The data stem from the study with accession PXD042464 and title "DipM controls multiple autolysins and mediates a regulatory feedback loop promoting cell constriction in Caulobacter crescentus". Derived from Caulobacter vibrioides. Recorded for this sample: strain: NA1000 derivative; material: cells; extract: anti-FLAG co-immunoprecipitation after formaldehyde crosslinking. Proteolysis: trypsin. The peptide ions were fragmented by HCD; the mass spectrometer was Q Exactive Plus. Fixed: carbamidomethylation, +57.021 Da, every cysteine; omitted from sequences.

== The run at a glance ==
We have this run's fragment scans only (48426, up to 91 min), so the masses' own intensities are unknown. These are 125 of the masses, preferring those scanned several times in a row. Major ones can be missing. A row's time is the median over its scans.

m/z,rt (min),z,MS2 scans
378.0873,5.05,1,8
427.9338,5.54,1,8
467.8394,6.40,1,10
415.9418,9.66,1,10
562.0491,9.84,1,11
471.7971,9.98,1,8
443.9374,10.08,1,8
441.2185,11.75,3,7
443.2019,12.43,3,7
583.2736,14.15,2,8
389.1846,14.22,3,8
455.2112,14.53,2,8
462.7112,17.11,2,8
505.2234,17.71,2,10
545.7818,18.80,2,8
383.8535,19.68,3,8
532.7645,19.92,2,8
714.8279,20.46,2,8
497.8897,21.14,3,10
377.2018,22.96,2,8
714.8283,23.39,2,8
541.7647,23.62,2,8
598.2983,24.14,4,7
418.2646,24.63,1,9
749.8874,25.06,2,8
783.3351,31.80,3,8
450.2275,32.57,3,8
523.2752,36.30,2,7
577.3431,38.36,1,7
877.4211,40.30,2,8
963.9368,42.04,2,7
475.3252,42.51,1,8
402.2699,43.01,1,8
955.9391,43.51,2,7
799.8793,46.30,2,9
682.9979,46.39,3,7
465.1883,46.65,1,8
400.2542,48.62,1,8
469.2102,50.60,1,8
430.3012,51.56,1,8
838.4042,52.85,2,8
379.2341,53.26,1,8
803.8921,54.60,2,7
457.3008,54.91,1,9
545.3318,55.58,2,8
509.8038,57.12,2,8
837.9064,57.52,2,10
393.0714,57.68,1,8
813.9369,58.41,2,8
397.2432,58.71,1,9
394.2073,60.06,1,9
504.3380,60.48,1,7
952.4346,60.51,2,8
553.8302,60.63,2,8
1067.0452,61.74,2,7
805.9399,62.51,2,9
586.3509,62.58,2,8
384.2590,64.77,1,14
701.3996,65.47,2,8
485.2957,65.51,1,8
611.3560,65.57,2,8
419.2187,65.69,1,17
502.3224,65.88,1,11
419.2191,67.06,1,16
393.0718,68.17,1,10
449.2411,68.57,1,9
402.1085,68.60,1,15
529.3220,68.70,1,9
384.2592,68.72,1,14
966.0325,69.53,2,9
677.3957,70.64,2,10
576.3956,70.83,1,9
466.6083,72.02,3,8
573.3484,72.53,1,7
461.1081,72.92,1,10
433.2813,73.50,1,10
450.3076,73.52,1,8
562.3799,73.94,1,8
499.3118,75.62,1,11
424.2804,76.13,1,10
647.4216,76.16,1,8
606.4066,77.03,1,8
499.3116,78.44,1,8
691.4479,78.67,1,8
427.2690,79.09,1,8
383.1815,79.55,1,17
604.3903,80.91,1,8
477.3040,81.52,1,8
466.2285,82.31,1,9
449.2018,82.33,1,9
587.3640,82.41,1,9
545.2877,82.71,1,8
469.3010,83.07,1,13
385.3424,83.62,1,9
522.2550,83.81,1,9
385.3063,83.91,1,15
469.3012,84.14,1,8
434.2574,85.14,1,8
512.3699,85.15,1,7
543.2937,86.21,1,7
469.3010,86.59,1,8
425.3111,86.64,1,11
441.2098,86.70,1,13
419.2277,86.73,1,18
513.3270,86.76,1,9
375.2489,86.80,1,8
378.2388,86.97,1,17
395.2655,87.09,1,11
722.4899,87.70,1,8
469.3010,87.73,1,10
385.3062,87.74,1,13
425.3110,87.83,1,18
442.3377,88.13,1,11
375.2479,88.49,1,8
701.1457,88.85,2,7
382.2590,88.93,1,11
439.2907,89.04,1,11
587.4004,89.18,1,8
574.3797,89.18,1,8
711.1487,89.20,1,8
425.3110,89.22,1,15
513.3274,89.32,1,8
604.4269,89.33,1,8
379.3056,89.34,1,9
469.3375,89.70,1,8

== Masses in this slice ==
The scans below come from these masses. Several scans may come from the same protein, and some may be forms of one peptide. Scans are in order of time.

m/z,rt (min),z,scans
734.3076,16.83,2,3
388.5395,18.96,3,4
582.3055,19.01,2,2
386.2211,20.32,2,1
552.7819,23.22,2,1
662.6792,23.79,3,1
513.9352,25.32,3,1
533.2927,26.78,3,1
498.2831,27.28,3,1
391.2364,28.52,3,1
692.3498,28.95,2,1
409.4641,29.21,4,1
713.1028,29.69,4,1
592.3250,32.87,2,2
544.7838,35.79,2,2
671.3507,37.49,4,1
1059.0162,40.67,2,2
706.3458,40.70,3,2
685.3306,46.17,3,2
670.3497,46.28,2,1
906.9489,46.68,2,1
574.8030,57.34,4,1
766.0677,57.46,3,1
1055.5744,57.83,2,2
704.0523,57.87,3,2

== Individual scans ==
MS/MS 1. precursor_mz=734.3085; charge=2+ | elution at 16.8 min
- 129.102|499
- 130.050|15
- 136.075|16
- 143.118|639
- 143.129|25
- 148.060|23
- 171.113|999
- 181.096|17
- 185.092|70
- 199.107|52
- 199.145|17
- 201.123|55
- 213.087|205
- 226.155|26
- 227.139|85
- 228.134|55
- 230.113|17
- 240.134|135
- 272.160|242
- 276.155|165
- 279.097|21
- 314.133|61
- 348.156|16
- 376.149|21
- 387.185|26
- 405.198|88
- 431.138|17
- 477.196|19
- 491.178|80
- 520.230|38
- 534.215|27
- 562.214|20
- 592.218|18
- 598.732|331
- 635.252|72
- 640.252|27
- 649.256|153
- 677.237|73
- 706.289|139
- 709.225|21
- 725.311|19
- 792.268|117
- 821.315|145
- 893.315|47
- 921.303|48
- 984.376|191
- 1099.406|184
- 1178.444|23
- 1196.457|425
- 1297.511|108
Fragment assignments: nothing assigned
Leading candidate: no peptide assigned

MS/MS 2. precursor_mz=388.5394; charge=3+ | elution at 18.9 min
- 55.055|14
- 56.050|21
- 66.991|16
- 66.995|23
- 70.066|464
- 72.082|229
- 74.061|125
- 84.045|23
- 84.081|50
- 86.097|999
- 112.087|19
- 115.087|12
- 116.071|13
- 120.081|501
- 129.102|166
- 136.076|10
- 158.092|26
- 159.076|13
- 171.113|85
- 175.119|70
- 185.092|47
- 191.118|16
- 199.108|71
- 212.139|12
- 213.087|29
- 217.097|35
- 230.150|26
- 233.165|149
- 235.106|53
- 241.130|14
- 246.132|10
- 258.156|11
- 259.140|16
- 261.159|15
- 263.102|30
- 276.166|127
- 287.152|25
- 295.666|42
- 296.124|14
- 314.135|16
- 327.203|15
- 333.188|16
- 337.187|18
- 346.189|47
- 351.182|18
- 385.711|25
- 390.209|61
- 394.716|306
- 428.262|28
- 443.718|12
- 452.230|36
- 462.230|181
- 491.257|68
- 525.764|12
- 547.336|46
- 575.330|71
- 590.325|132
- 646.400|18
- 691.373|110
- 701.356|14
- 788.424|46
Fragment assignments: 175.119: y1 +R, 276.166: y2 +T, 462.230: y4 +GE, 590.325: y5 +K, 295.666: y5^2, 691.373: y6 +T, 346.189: y6^2, 788.424: y7 +P, 394.716: y7^2, 452.230: y8^2 +D, 525.764: y9^2 +F, 261.159: b2 +LF, 158.092: y1-NH3, 258.156: y2-H2O, 259.140: y2-NH3, 287.152: y5-NH3^2, 337.187: y6-H2O^2, 385.711: y7-H2O^2, 443.718: y8-NH3^2, 233.165: a2, 171.113: int PT-CO, 185.092: int DP-CO, 199.108: int PT, 212.139: int TK-H2O, 213.087: int DP, 230.150: int TK, 235.106: int FD-CO, 263.102: int FD, 296.124: int DPT-H2O, 314.135: int DPT, 327.203: int PTK, 70.066: imm. P, 74.061: imm. T, 84.045: imm. E-H2O, 84.081: imm. K-NH3, 86.097: imm. L/I, 112.087: imm. R-NH3, 120.081: imm. F
Leading candidate: LFDPTKGETR, probability 99%

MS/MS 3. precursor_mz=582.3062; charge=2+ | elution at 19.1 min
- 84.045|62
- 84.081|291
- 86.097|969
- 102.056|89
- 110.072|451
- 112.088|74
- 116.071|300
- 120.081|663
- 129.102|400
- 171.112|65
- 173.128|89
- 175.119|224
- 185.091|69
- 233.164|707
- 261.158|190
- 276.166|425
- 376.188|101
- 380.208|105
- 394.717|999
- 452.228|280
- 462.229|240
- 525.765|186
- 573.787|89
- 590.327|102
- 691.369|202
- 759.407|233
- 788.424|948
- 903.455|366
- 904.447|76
Same neutral mass as scan 2, at another charge and at about the same time. Shared peaks include scan 2's y2, y4, y5, y6, y7, y7^2, y8^2 and y9^2.
Fragment assignments: 175.119: y1 +R, 276.166: y2 +T, 462.229: y4 +GE, 590.327: y5 +K, 691.369: y6 +T, 788.424: y7 +P, 394.717: y7^2, 903.455: y8 +D, 452.228: y8^2, 525.765: y9^2 +F, 261.158: b2 +LF, 376.188: b3 +D, 759.407: b7, 380.208: b7^2, 233.164: a2, 573.787: prec-NH3^2, 84.045: imm. E-H2O, 84.081: imm. K-NH3, 86.097: imm. L/I, 102.056: imm. E, 112.088: imm. R-NH3, 120.081: imm. F
Leading candidate: LFDPTKGETR, probability 99%

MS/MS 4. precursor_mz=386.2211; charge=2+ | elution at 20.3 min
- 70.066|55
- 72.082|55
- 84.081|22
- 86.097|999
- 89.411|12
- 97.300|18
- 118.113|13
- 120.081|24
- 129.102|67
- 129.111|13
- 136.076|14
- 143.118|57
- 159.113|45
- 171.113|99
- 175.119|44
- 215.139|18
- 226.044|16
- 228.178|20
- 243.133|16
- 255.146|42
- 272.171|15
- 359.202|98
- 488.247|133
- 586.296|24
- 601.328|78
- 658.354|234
Fragment assignments: 175.119: y1 +R, 272.171: y2 +P, 359.202: y3 +S, 488.247: y4 +E, 601.328: y5 +L, 658.354: y6 +G, 171.113: b2 +LG, 255.146: y2-NH3, 143.118: a2, 215.139: int LE-CO, 243.133: int LE, 70.066: imm. P, 86.097: imm. L/I
Leading candidate: LGLESPR, probability 99%

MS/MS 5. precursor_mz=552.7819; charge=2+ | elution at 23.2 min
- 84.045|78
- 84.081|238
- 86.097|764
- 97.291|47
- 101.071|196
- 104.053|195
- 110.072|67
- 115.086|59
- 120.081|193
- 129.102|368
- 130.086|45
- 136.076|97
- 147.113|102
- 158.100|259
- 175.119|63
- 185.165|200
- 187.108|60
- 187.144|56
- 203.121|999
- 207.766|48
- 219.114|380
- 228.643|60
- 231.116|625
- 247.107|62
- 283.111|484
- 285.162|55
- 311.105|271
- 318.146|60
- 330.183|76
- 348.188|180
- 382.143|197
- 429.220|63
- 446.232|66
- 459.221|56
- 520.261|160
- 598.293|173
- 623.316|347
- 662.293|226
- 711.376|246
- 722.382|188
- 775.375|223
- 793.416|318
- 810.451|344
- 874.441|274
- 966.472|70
Fragment assignments: 175.119: y1 +R, 662.293: y5, 775.375: y6 +I, 874.441: y7 +V, 231.116: b2 +MV, 330.183: b3 +V, 598.293: y5-CH4SO, 711.376: y6-CH4SO, 810.451: y7-CH4SO, 429.220: y7-NH3^2, 203.121: a2, 84.045: imm. E-H2O, 86.097: imm. L/I, 104.053: imm. M
Leading candidate: MVVIEM[+15.9949]NPR, probability 99%

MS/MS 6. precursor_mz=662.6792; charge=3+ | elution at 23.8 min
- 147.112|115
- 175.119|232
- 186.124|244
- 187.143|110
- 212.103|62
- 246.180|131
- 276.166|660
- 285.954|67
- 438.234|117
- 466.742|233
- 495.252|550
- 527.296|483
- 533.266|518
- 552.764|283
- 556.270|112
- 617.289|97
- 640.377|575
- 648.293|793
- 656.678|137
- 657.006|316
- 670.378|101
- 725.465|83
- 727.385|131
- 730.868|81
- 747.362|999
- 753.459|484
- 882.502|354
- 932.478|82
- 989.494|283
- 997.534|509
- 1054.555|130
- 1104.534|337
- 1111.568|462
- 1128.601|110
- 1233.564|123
Fragment assignments: 175.119: y1 +R, 276.166: y2 +T, 533.266: y4 +QE, 648.293: y5 +D, 747.362: y6 +V, 438.234: y7^2 +K, 932.478: y8 +G, 466.742: y8^2, 989.494: y9 +G, 495.252: y9^2, 1104.534: y10 +D, 552.764: y10^2, 1233.564: y11 +E, 617.289: y11^2, 527.296: b4, 640.377: b5 +I, 753.459: b6 +L, 882.502: b7 +E, 997.534: b8 +D, 1054.555: b9 +G, 1111.568: b10 +G, 727.385: b13^2 +KVD, 725.465: a6, 656.678: prec-H2O^3, 657.006: prec-NH3^3, 186.124: int GK
Leading candidate: RQIEILEDGGKVDQETR, probability 99%

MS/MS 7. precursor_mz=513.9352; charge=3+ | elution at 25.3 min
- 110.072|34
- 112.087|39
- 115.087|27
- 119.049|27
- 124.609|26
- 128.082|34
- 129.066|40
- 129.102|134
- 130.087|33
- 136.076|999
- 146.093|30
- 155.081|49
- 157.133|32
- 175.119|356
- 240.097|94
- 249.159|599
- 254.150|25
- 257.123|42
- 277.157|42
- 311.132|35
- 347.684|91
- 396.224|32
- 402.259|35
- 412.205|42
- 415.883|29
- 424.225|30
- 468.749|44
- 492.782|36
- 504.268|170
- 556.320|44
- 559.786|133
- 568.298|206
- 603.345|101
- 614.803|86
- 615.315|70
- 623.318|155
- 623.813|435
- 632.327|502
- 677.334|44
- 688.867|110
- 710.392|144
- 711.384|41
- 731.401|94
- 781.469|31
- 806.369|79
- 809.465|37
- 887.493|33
Fragment assignments: 175.119: y1 +R, 402.259: y3 +AR, 347.684: y5^2 +YE, 412.205: y6^2 +E, 468.749: y7^2 +I, 504.268: y8^2 +A, 568.298: y9^2 +Q, 632.327: y10^2 +Q, 688.867: y11^2 +I, 277.157: b2 +YI, 677.334: y5-NH3, 806.369: y6-NH3, 559.786: y9-NH3^2, 623.318: y10-H2O^2, 623.813: y10-NH3^2, 249.159: a2, 257.123: int QQ, 112.087: imm. R-NH3, 136.076: imm. Y
Leading candidate: YIQQAIEYEARR, probability 99%

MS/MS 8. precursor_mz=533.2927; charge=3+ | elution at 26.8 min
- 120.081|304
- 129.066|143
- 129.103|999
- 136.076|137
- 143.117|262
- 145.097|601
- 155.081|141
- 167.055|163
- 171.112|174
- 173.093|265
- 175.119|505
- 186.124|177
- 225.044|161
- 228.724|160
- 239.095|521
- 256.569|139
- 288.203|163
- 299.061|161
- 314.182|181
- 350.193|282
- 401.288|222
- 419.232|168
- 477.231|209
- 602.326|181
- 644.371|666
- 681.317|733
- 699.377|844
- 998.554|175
Fragment assignments: 175.119: y1 +R, 288.203: y2 +L, 401.288: y3 +L, 644.371: y5 +NE, 998.554: y9, 173.093: b2 +AT, 314.182: y5-NH3^2, 155.081: b2-H2O, 145.097: a2
Leading candidate: ATGGKANPGTVNELLR, probability 90%

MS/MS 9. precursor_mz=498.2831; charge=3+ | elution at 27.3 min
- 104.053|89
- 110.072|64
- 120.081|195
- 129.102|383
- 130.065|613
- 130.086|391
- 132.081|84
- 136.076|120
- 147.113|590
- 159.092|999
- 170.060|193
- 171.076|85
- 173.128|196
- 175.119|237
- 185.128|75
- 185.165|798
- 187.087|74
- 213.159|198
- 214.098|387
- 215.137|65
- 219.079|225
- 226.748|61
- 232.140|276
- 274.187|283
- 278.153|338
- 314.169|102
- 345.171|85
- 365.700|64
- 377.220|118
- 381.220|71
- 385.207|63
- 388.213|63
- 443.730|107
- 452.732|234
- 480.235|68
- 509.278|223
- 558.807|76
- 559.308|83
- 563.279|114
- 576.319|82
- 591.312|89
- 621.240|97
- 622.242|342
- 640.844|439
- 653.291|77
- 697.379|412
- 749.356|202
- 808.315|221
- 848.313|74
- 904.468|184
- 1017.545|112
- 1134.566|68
Fragment assignments: 147.113: y1 +K, 278.153: y2 +M, 377.220: y3 +V, 591.312: y5 +VD, 576.319: y10^2, 640.844: y11^2 +E, 697.379: y12^2 +L, 213.159: b2 +VL, 558.807: b10^2, 129.102: y1-H2O, 130.086: y1-NH3, 381.220: b4-H2O, 185.165: a2, 314.169: int VDV, 104.053: imm. M, 110.072: imm. H, 559.308: b10^2 iso1
Leading candidate: VLEGRPHIVDVMK, probability 98%

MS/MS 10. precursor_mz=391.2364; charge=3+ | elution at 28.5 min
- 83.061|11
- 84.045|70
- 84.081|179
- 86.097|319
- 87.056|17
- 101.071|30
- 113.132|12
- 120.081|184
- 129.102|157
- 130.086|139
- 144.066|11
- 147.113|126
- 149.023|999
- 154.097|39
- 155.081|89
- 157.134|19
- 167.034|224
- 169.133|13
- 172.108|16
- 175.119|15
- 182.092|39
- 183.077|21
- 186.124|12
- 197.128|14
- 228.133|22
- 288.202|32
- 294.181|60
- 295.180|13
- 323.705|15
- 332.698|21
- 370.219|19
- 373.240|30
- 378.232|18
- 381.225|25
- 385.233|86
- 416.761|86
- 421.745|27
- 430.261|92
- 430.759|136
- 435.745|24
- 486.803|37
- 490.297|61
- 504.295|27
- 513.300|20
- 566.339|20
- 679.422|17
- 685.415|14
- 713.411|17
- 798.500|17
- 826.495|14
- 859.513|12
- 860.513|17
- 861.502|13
Fragment assignments: 147.113: y1 +K, 294.181: y2 +F, 197.128: y3^2 +V, 323.705: y5^2 +RP, 373.240: y6^2 +V, 859.513: y7 +N, 430.261: y7^2, 486.803: y8^2 +L, 513.300: b9^2, 129.102: y1-H2O, 130.086: y1-NH3, 421.745: y7-NH3^2, 182.092: b2-H2O, 183.077: b2-NH3, 332.698: b6-H2O^2, 381.225: b7-H2O^2, 860.513: b8-H2O, 861.502: b8-NH3, 430.759: b8-H2O^2, 504.295: b9-H2O^2, 101.071: a1, 172.108: a2, 385.233: prec-H2O^3, 228.133: int LN, 370.219: int NVR, 84.045: imm. Q-NH3, 84.081: imm. K-NH3, 86.097: imm. L/I, 87.056: imm. N, 120.081: imm. F
Leading candidate: QALNVRPVFK, probability 99%

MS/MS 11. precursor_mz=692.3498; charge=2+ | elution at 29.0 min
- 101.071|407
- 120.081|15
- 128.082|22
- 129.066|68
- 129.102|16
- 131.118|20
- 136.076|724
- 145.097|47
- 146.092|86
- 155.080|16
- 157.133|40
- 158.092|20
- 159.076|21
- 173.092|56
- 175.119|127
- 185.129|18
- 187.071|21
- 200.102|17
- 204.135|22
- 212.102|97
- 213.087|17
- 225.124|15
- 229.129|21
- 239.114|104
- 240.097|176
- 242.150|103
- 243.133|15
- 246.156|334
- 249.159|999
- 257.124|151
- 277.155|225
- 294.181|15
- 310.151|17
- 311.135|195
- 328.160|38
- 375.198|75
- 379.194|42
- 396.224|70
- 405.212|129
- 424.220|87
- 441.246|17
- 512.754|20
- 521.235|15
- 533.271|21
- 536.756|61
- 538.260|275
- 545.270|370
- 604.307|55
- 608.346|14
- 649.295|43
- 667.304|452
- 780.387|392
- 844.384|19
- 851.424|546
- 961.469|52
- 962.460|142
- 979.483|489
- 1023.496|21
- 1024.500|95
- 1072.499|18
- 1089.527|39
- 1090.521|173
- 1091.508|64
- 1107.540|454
Compared with scan 7, the neutral mass is about 156.10 Da lighter. Recurring here: that scan's b2 and y1. Moved by the same mass: scan 7's y3 to 246.156 (y2 here).
Fragment assignments: 175.119: y1 +R, 246.156: y2 +A, 375.198: y3 +E, 538.260: y4 +Y, 667.304: y5 +E, 780.387: y6 +I, 851.424: y7 +A, 979.483: y8 +Q, 1107.540: y9 +Q, 277.155: b2 +YI, 405.212: b3 +Q, 533.271: b4 +Q, 604.307: b5 +A, 158.092: y1-NH3, 229.129: y2-NH3, 521.235: y4-NH3, 649.295: y5-H2O, 961.469: y8-H2O, 962.460: y8-NH3, 1089.527: y9-H2O, 1090.521: y9-NH3, 545.270: y9-H2O^2, 249.159: a2, 157.133: int AI-CO, 185.129: int AI, 200.102: int QA, 225.124: int IE-H2O, 242.150: int IQ, 243.133: int IE, 257.124: int QQ, 328.160: int QQA, 441.246: int IQQA, 101.071: imm. Q, 136.076: imm. Y
Leading candidate: YIQQAIEYEAR, probability 99%

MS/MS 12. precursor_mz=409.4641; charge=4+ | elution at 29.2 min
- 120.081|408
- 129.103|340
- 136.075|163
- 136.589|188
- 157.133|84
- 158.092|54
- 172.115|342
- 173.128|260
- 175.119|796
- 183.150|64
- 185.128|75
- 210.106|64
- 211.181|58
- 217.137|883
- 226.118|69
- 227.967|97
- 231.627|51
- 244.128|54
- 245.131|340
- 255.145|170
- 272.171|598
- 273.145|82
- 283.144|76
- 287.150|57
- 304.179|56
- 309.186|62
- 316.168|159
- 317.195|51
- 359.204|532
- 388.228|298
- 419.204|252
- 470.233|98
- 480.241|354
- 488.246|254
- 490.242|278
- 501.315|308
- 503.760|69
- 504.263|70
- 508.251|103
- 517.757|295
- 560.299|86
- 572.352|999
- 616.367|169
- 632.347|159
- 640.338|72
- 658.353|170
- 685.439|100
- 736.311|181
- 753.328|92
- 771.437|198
Against scan 4, this peptide measures about 863.40 Da heavier. Recurring here: scan 4's y1, y2, y3, y4 and y6.
Fragment assignments: 175.119: y1 +R, 272.171: y2 +P, 136.589: y2^2, 359.204: y3 +S, 488.246: y4 +E, 658.353: y6 +GL, 771.437: y7 +L, 304.179: b2 +FR, 419.204: b3 +D, 210.106: b3^2, 490.242: b4 +A, 736.311: b6 +MD, 517.757: b9^2 +KLG, 158.092: y1-NH3, 255.145: y2-NH3, 470.233: y4-H2O, 640.338: y6-H2O, 287.150: b2-NH3, 480.241: b8-H2O^2, 244.128: int DK, 120.081: imm. F
Leading candidate: FRDAMDKLGLESPR, probability 99%
Another precursor seems to contribute: MLALAAAR/2 at m/z 408.74, with 245.131: b2, 316.168: b3, 317.195: y3, 388.228: y4, 501.315: y5, 572.352: y6, 685.439: y7

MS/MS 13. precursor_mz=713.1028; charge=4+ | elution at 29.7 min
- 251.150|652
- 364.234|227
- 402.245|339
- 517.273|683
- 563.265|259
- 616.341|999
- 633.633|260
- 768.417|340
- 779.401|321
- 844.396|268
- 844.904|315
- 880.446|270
Fragment assignments: 402.245: y3 +LNR, 517.273: y4 +D, 616.341: y5 +V, 779.401: y6 +Y, 880.446: y7 +T, 251.150: b2 +LH, 364.234: b3 +L, 844.396: b15^2, 563.265: b15^3, 633.633: b17^3 +PN, 844.904: b15^2 iso1
Leading candidate: LHLEQDAGKSLHDQDPNATYVDLNR, probability 90%

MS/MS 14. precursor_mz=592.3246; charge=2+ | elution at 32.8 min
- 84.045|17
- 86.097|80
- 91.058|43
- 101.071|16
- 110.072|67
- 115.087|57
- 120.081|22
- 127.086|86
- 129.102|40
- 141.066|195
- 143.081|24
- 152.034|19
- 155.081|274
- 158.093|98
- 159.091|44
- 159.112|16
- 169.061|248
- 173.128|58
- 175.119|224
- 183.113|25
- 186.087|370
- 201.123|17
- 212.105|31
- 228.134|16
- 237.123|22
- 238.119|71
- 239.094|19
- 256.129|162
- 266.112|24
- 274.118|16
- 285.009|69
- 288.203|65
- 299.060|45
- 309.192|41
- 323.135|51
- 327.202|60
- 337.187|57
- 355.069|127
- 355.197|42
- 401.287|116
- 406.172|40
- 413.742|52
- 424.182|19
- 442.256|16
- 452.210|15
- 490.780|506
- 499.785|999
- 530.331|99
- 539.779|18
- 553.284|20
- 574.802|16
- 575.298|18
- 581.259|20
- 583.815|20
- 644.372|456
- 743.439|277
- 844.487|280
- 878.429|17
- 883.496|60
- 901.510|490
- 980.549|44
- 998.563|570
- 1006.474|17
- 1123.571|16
Relative to scan 8, the neutral mass is about 414.22 Da lighter. Recurring here: that scan's y1, y2, y3, y5 and y9.
Fragment assignments: 175.119: y1 +R, 288.203: y2 +L, 401.287: y3 +L, 530.331: y4 +E, 644.372: y5 +N, 743.439: y6 +V, 844.487: y7 +T, 901.510: y8 +G, 998.563: y9 +P, 499.785: y9^2, 186.087: b2 +AN, 413.742: y7-H2O^2, 883.496: y8-H2O, 442.256: y8-H2O^2, 980.549: y9-H2O, 490.780: y9-H2O^2, 169.061: b2-NH3, 266.112: b3-NH3, 323.135: b4-NH3, 424.182: b5-NH3, 878.429: b9-H2O, 158.093: a2, 583.815: prec-NH3^2, 127.086: int PG-CO, 155.081: int PG, 173.128: int TV-CO, 183.113: int TV-H2O, 201.123: int TV, 212.105: int NP, 238.119: int PGT-H2O, 256.129: int PGT, 355.197: int PGTV, 84.045: imm. E-H2O, 86.097: imm. L/I
Leading candidate: ANPGTVNELLR, probability 99%

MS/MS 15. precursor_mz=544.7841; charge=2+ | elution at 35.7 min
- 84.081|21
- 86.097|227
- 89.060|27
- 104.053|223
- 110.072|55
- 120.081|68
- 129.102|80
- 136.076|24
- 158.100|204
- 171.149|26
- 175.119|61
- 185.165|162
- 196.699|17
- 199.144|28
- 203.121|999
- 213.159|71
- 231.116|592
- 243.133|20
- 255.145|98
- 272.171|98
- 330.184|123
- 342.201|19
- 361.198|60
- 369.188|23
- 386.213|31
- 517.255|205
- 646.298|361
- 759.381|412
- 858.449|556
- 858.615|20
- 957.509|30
Relative to scan 5, the neutral mass is about 16.00 Da lighter. Recurring here: scan 5's b2, b3 and y1. Shifted by that mass: scan 5's y5 to 646.298, y6 to 759.381, y7 to 858.449.
Fragment assignments: 175.119: y1 +R, 272.171: y2 +P, 386.213: y3 +N, 517.255: y4 +M, 646.298: y5 +E, 759.381: y6 +I, 858.449: y7 +V, 231.116: b2 +MV, 330.184: b3 +V, 255.145: y2-NH3, 369.188: y3-NH3, 203.121: a2, 171.149: int VV-CO, 185.165: int VI-CO, 199.144: int VV, 213.159: int VI, 243.133: int IE, 342.201: int VIE, 86.097: imm. L/I, 104.053: imm. M
Leading candidate: MVVIEMNPR, probability 99%

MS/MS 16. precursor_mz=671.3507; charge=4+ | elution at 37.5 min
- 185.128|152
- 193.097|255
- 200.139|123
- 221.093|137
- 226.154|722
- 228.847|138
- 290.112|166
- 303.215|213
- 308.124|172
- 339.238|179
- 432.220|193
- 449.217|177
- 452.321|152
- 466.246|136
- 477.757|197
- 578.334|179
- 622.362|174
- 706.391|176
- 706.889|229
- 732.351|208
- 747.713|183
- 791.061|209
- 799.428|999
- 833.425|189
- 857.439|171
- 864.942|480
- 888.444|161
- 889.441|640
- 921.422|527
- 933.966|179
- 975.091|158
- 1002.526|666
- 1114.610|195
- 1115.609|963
Fragment assignments: 303.215: y2 +KR, 706.391: y13^2, 799.428: y14^2 +W, 864.942: y15^2 +M, 747.713: y19^3, 833.425: y21^3 +KE, 185.128: b2 +IA, 477.757: b8^2, 706.889: y13^2 iso1
Leading candidate: IAKEVFEHMWAGEGRPAEIVEKR, probability 90%
Another precursor seems to contribute: PKLIELVDGEAR/2 at m/z 670.38, with 226.154: b2, 339.238: b3, 432.220: y4, 452.321: b4, 888.444: y8, 1114.610: y10

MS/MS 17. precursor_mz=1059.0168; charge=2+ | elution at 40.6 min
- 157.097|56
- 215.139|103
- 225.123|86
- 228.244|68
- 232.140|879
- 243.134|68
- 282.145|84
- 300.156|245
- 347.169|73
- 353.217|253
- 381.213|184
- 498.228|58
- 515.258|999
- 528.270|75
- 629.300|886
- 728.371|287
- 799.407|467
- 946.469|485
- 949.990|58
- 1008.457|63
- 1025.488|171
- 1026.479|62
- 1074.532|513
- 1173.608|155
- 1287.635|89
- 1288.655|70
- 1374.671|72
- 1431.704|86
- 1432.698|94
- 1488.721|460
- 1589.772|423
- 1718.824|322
Fragment assignments: 232.140: y2 +GR, 347.169: y3 +D, 515.258: y5 +PA, 629.300: y6 +N, 728.371: y7 +V, 799.407: y8 +A, 946.469: y9 +F, 1074.532: y10 +Q, 1173.608: y11 +V, 1287.635: y12 +N, 1374.671: y13 +S, 1431.704: y14 +G, 1589.772: y16 +TG, 1718.824: y17 +E, 243.134: b2 +EI, 300.156: b3 +G, 528.270: b5 +VE, 1488.721: b15, 498.228: y5-NH3, 225.123: b2-H2O, 282.145: b3-H2O, 381.213: b4-H2O, 1025.488: b11-H2O, 1026.479: b11-NH3, 215.139: a2, 157.097: int GV, 1432.698: y14 iso1
Leading candidate: EIGVETGGSNVQFAVNPADGR, probability 99%

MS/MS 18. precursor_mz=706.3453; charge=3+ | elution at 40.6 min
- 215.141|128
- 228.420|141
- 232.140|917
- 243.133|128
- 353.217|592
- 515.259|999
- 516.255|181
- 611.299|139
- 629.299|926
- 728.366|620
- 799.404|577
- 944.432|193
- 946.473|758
Same neutral mass as scan 17, in a different charge state and at about the same time. Shared peaks include that scan's b2, y2, y5, y6, y7, y8 and y9.
Fragment assignments: 232.140: y2 +GR, 515.259: y5 +PAD, 629.299: y6 +N, 728.366: y7 +V, 799.404: y8 +A, 946.473: y9 +F, 243.133: b2 +EI, 944.432: b10, 611.299: b6-H2O, 215.141: a2
Leading candidate: EIGVETGGSNVQFAVNPADGR, probability 90%

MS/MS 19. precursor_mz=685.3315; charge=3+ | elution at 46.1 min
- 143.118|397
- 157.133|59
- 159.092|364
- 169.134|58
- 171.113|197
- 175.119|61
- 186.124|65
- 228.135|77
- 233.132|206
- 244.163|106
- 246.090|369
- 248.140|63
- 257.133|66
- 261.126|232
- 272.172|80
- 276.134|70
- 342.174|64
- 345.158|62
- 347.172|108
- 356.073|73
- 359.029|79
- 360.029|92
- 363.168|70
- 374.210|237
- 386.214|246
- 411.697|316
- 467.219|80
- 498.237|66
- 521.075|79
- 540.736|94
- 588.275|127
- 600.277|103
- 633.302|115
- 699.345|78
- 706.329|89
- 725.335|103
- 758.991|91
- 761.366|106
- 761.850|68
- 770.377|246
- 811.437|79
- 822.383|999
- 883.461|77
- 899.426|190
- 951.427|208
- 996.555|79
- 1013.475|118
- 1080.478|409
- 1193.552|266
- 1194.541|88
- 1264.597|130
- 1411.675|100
Fragment assignments: 175.119: y1 +R, 272.172: y2 +P, 386.214: y3 +N, 588.275: y5 +SD, 725.335: y6 +H, 363.168: y6^2, 822.383: y7 +P, 411.697: y7^2, 951.427: y8 +E, 1080.478: y9 +E, 540.736: y9^2, 1193.552: y10 +I, 1264.597: y11 +A, 1411.675: y12 +F, 706.329: y12^2, 770.377: y13^2 +Q, 171.113: b2 +GL, 467.219: y8-H2O^2, 761.366: y13-H2O^2, 761.850: y13-NH3^2, 498.237: b5-NH3, 143.118: a2, 228.135: int VQ, 246.090: int MN, 248.140: int QF-CO, 276.134: int QF, 345.158: int MNV, 347.172: int QFA
Leading candidate: GLMNVQFAIEEPHSDNPR, probability 99%

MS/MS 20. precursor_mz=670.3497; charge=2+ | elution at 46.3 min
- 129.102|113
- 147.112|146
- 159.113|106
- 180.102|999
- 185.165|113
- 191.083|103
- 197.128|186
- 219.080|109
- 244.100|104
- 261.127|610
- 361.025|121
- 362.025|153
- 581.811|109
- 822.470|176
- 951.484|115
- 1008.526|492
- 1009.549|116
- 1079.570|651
Fragment assignments: 147.112: y1 +K, 822.470: y8, 1008.526: y10 +GE, 1079.570: y11 +A, 261.127: b2 +IM[+15.9949], 129.102: y1-H2O, 197.128: b2-CH4SO, 191.083: int M[+15.9949]A-CO, 219.080: int M[+15.9949]A
Leading candidate: IM[+15.9949]AGESLASFGLK, probability 90%

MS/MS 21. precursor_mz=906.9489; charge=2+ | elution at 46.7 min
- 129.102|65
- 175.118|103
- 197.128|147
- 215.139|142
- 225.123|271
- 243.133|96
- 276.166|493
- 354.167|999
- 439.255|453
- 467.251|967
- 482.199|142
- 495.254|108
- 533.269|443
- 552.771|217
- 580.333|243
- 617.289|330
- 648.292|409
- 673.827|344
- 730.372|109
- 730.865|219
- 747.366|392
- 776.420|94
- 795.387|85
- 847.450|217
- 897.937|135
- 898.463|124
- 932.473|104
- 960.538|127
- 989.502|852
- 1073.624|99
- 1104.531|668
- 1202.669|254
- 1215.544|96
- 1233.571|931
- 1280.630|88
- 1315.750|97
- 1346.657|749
Compared with scan 6, this peptide measures about 173.13 Da lighter. The peaks in common include that scan's y6, y8, y9, y9^2, y10, y10^2, y11 and y11^2. Shifted by that mass: scan 6's b4 to 354.167 (b3 here), b5 to 467.251 (b4 here), b6 to 580.333 (b5 here).
Fragment assignments: 175.118: y1 +R, 276.166: y2 +T, 533.269: y4 +QE, 648.292: y5 +D, 747.366: y6 +V, 932.473: y8 +GK, 989.502: y9 +G, 495.254: y9^2, 1104.531: y10 +D, 552.771: y10^2, 1233.571: y11 +E, 617.289: y11^2, 1346.657: y12 +L, 673.827: y12^2, 730.372: y13^2 +I, 225.123: b2 +[-17.0265]-QI, 354.167: b3 +E, 467.251: b4 +I, 580.333: b5 +L, 1280.630: b12, 1215.544: y11-H2O, 197.128: a2, 439.255: a4, 897.937: prec-H2O^2, 215.139: int IE-CO, 243.133: int IE
Leading candidate: [-17.0265]-QIEILEDGGKVDQETR, probability 99%

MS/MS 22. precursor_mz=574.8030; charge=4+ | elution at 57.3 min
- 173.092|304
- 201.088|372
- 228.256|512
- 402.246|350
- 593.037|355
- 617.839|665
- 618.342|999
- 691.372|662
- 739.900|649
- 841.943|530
Fragment assignments: 402.246: y4, 617.839: y11^2, 691.372: y12^2 +F, 739.900: y13^2 +P, 841.943: y15^2 +GF, 201.088: b2 +AE, 173.092: a2, 618.342: y11^2 iso1
Leading candidate: AEGDKIGFPFVMRPSYVLGGR, probability 90%

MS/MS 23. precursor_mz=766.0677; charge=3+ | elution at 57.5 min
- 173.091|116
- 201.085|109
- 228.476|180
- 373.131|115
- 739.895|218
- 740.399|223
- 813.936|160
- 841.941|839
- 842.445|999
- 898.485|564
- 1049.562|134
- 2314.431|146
Same neutral mass as scan 22, at another charge and at about the same time. Shared peaks include scan 22's b2, y13^2 and y15^2.
Fragment assignments: 739.895: y13^2, 841.941: y15^2 +GF, 898.485: y16^2 +I, 201.085: b2 +AE, 373.131: b4 +GD, 173.091: a2, 740.399: y13^2 iso1, 842.445: y15^2 iso1
Leading candidate: AEGDKIGFPFVMRPSYVLGGR, probability 90%

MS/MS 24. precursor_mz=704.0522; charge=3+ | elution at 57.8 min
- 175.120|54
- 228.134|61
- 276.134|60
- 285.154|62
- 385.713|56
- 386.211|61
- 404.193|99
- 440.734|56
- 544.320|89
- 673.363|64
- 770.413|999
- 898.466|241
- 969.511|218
Fragment assignments: 175.120: y1 +R, 544.320: y5, 673.363: y6 +E, 770.413: y7 +P, 385.713: y7^2, 898.466: y8 +Q, 969.511: y9 +A, 276.134: b2 +FQ, 404.193: b3 +Q, 440.734: y8-H2O^2, 228.134: int LN, 285.154: int LNG
Leading candidate: FQQLLNGLNIAQPENAIAR, probability 90%

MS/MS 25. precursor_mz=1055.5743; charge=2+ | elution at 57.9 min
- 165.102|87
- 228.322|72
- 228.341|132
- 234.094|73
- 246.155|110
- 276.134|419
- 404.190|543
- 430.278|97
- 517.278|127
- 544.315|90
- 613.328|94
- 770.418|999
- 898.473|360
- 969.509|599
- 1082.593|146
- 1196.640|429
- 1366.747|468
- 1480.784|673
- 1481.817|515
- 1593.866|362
Same neutral mass as scan 24, at another charge and at about the same time. Shared peaks include scan 24's b2, b3, y5, y7, y8 and y9.
Fragment assignments: 246.155: y2 +AR, 430.278: y4 +AI, 544.315: y5 +N, 770.418: y7 +PE, 898.473: y8 +Q, 969.509: y9 +A, 1082.593: y10 +I, 1196.640: y11 +N, 1366.747: y13 +GL, 1480.784: y14 +N, 1593.866: y15 +L, 276.134: b2 +FQ, 404.190: b3 +Q, 517.278: b4 +L, 613.328: b5-NH3
Leading candidate: FQQLLNGLNIAQPENAIAR, probability 99%

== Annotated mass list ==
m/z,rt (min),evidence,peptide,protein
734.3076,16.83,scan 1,no label,-
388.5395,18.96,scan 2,LFDPTKGETR,gatB
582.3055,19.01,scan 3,LFDPTKGETR,gatB
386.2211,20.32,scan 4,LGLESPR,carB
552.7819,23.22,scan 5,MVVIEM[+15.9949]NPR,carB
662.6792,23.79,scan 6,RQIEILEDGGKVDQETR,gatB
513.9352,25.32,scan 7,YIQQAIEYEARR,gatB
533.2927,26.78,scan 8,ATGGKANPGTVNELLR,gatB
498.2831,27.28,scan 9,VLEGRPHIVDVMK,carB
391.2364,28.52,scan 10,QALNVRPVFK,carB
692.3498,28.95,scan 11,YIQQAIEYEAR,gatB
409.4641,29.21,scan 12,FRDAMDKLGLESPR,carB
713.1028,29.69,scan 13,LHLEQDAGKSLHDQDPNATYVDLNR,gatB
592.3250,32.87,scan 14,ANPGTVNELLR,gatB
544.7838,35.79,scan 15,MVVIEMNPR,carB
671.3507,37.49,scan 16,IAKEVFEHMWAGEGRPAEIVEKR,gatB
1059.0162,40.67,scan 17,EIGVETGGSNVQFAVNPADGR,carB
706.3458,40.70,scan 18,EIGVETGGSNVQFAVNPADGR,carB
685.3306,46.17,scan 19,GLMNVQFAIEEPHSDNPR,carB
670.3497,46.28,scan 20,IM[+15.9949]AGESLASFGLK,carB
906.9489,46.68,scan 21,[-17.0265]-QIEILEDGGKVDQETR,gatB
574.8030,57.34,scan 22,AEGDKIGFPFVMRPSYVLGGR,carB
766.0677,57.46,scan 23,AEGDKIGFPFVMRPSYVLGGR,carB
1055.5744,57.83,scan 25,FQQLLNGLNIAQPENAIAR,carB
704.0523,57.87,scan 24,FQQLLNGLNIAQPENAIAR,carB

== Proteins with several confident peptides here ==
- Scans 2, 3, 6, 7, 8, 11, 13, 14, 16 and 21: 9 peptides of Aspartyl/glutamyl-tRNA(Asn/Gln) amidotransferase subunit B (gatB, Q9A5L1). These scans cover residues 134-158, 244-281, 409-431 and 477-492 of its 498 residues.
- Scans 4, 5, 9, 10, 12, 15, 17, 18, 19, 20, 22, 23, 24 and 25: 10 peptides of Carbamoyl phosphate synthase large chain (carB, Q9A4D6). These scans cover residues 132-145, 274-303, 520-529, 690-708, 715-735, 836-853, 885-897 and 1020-1032 of its 1099 residues.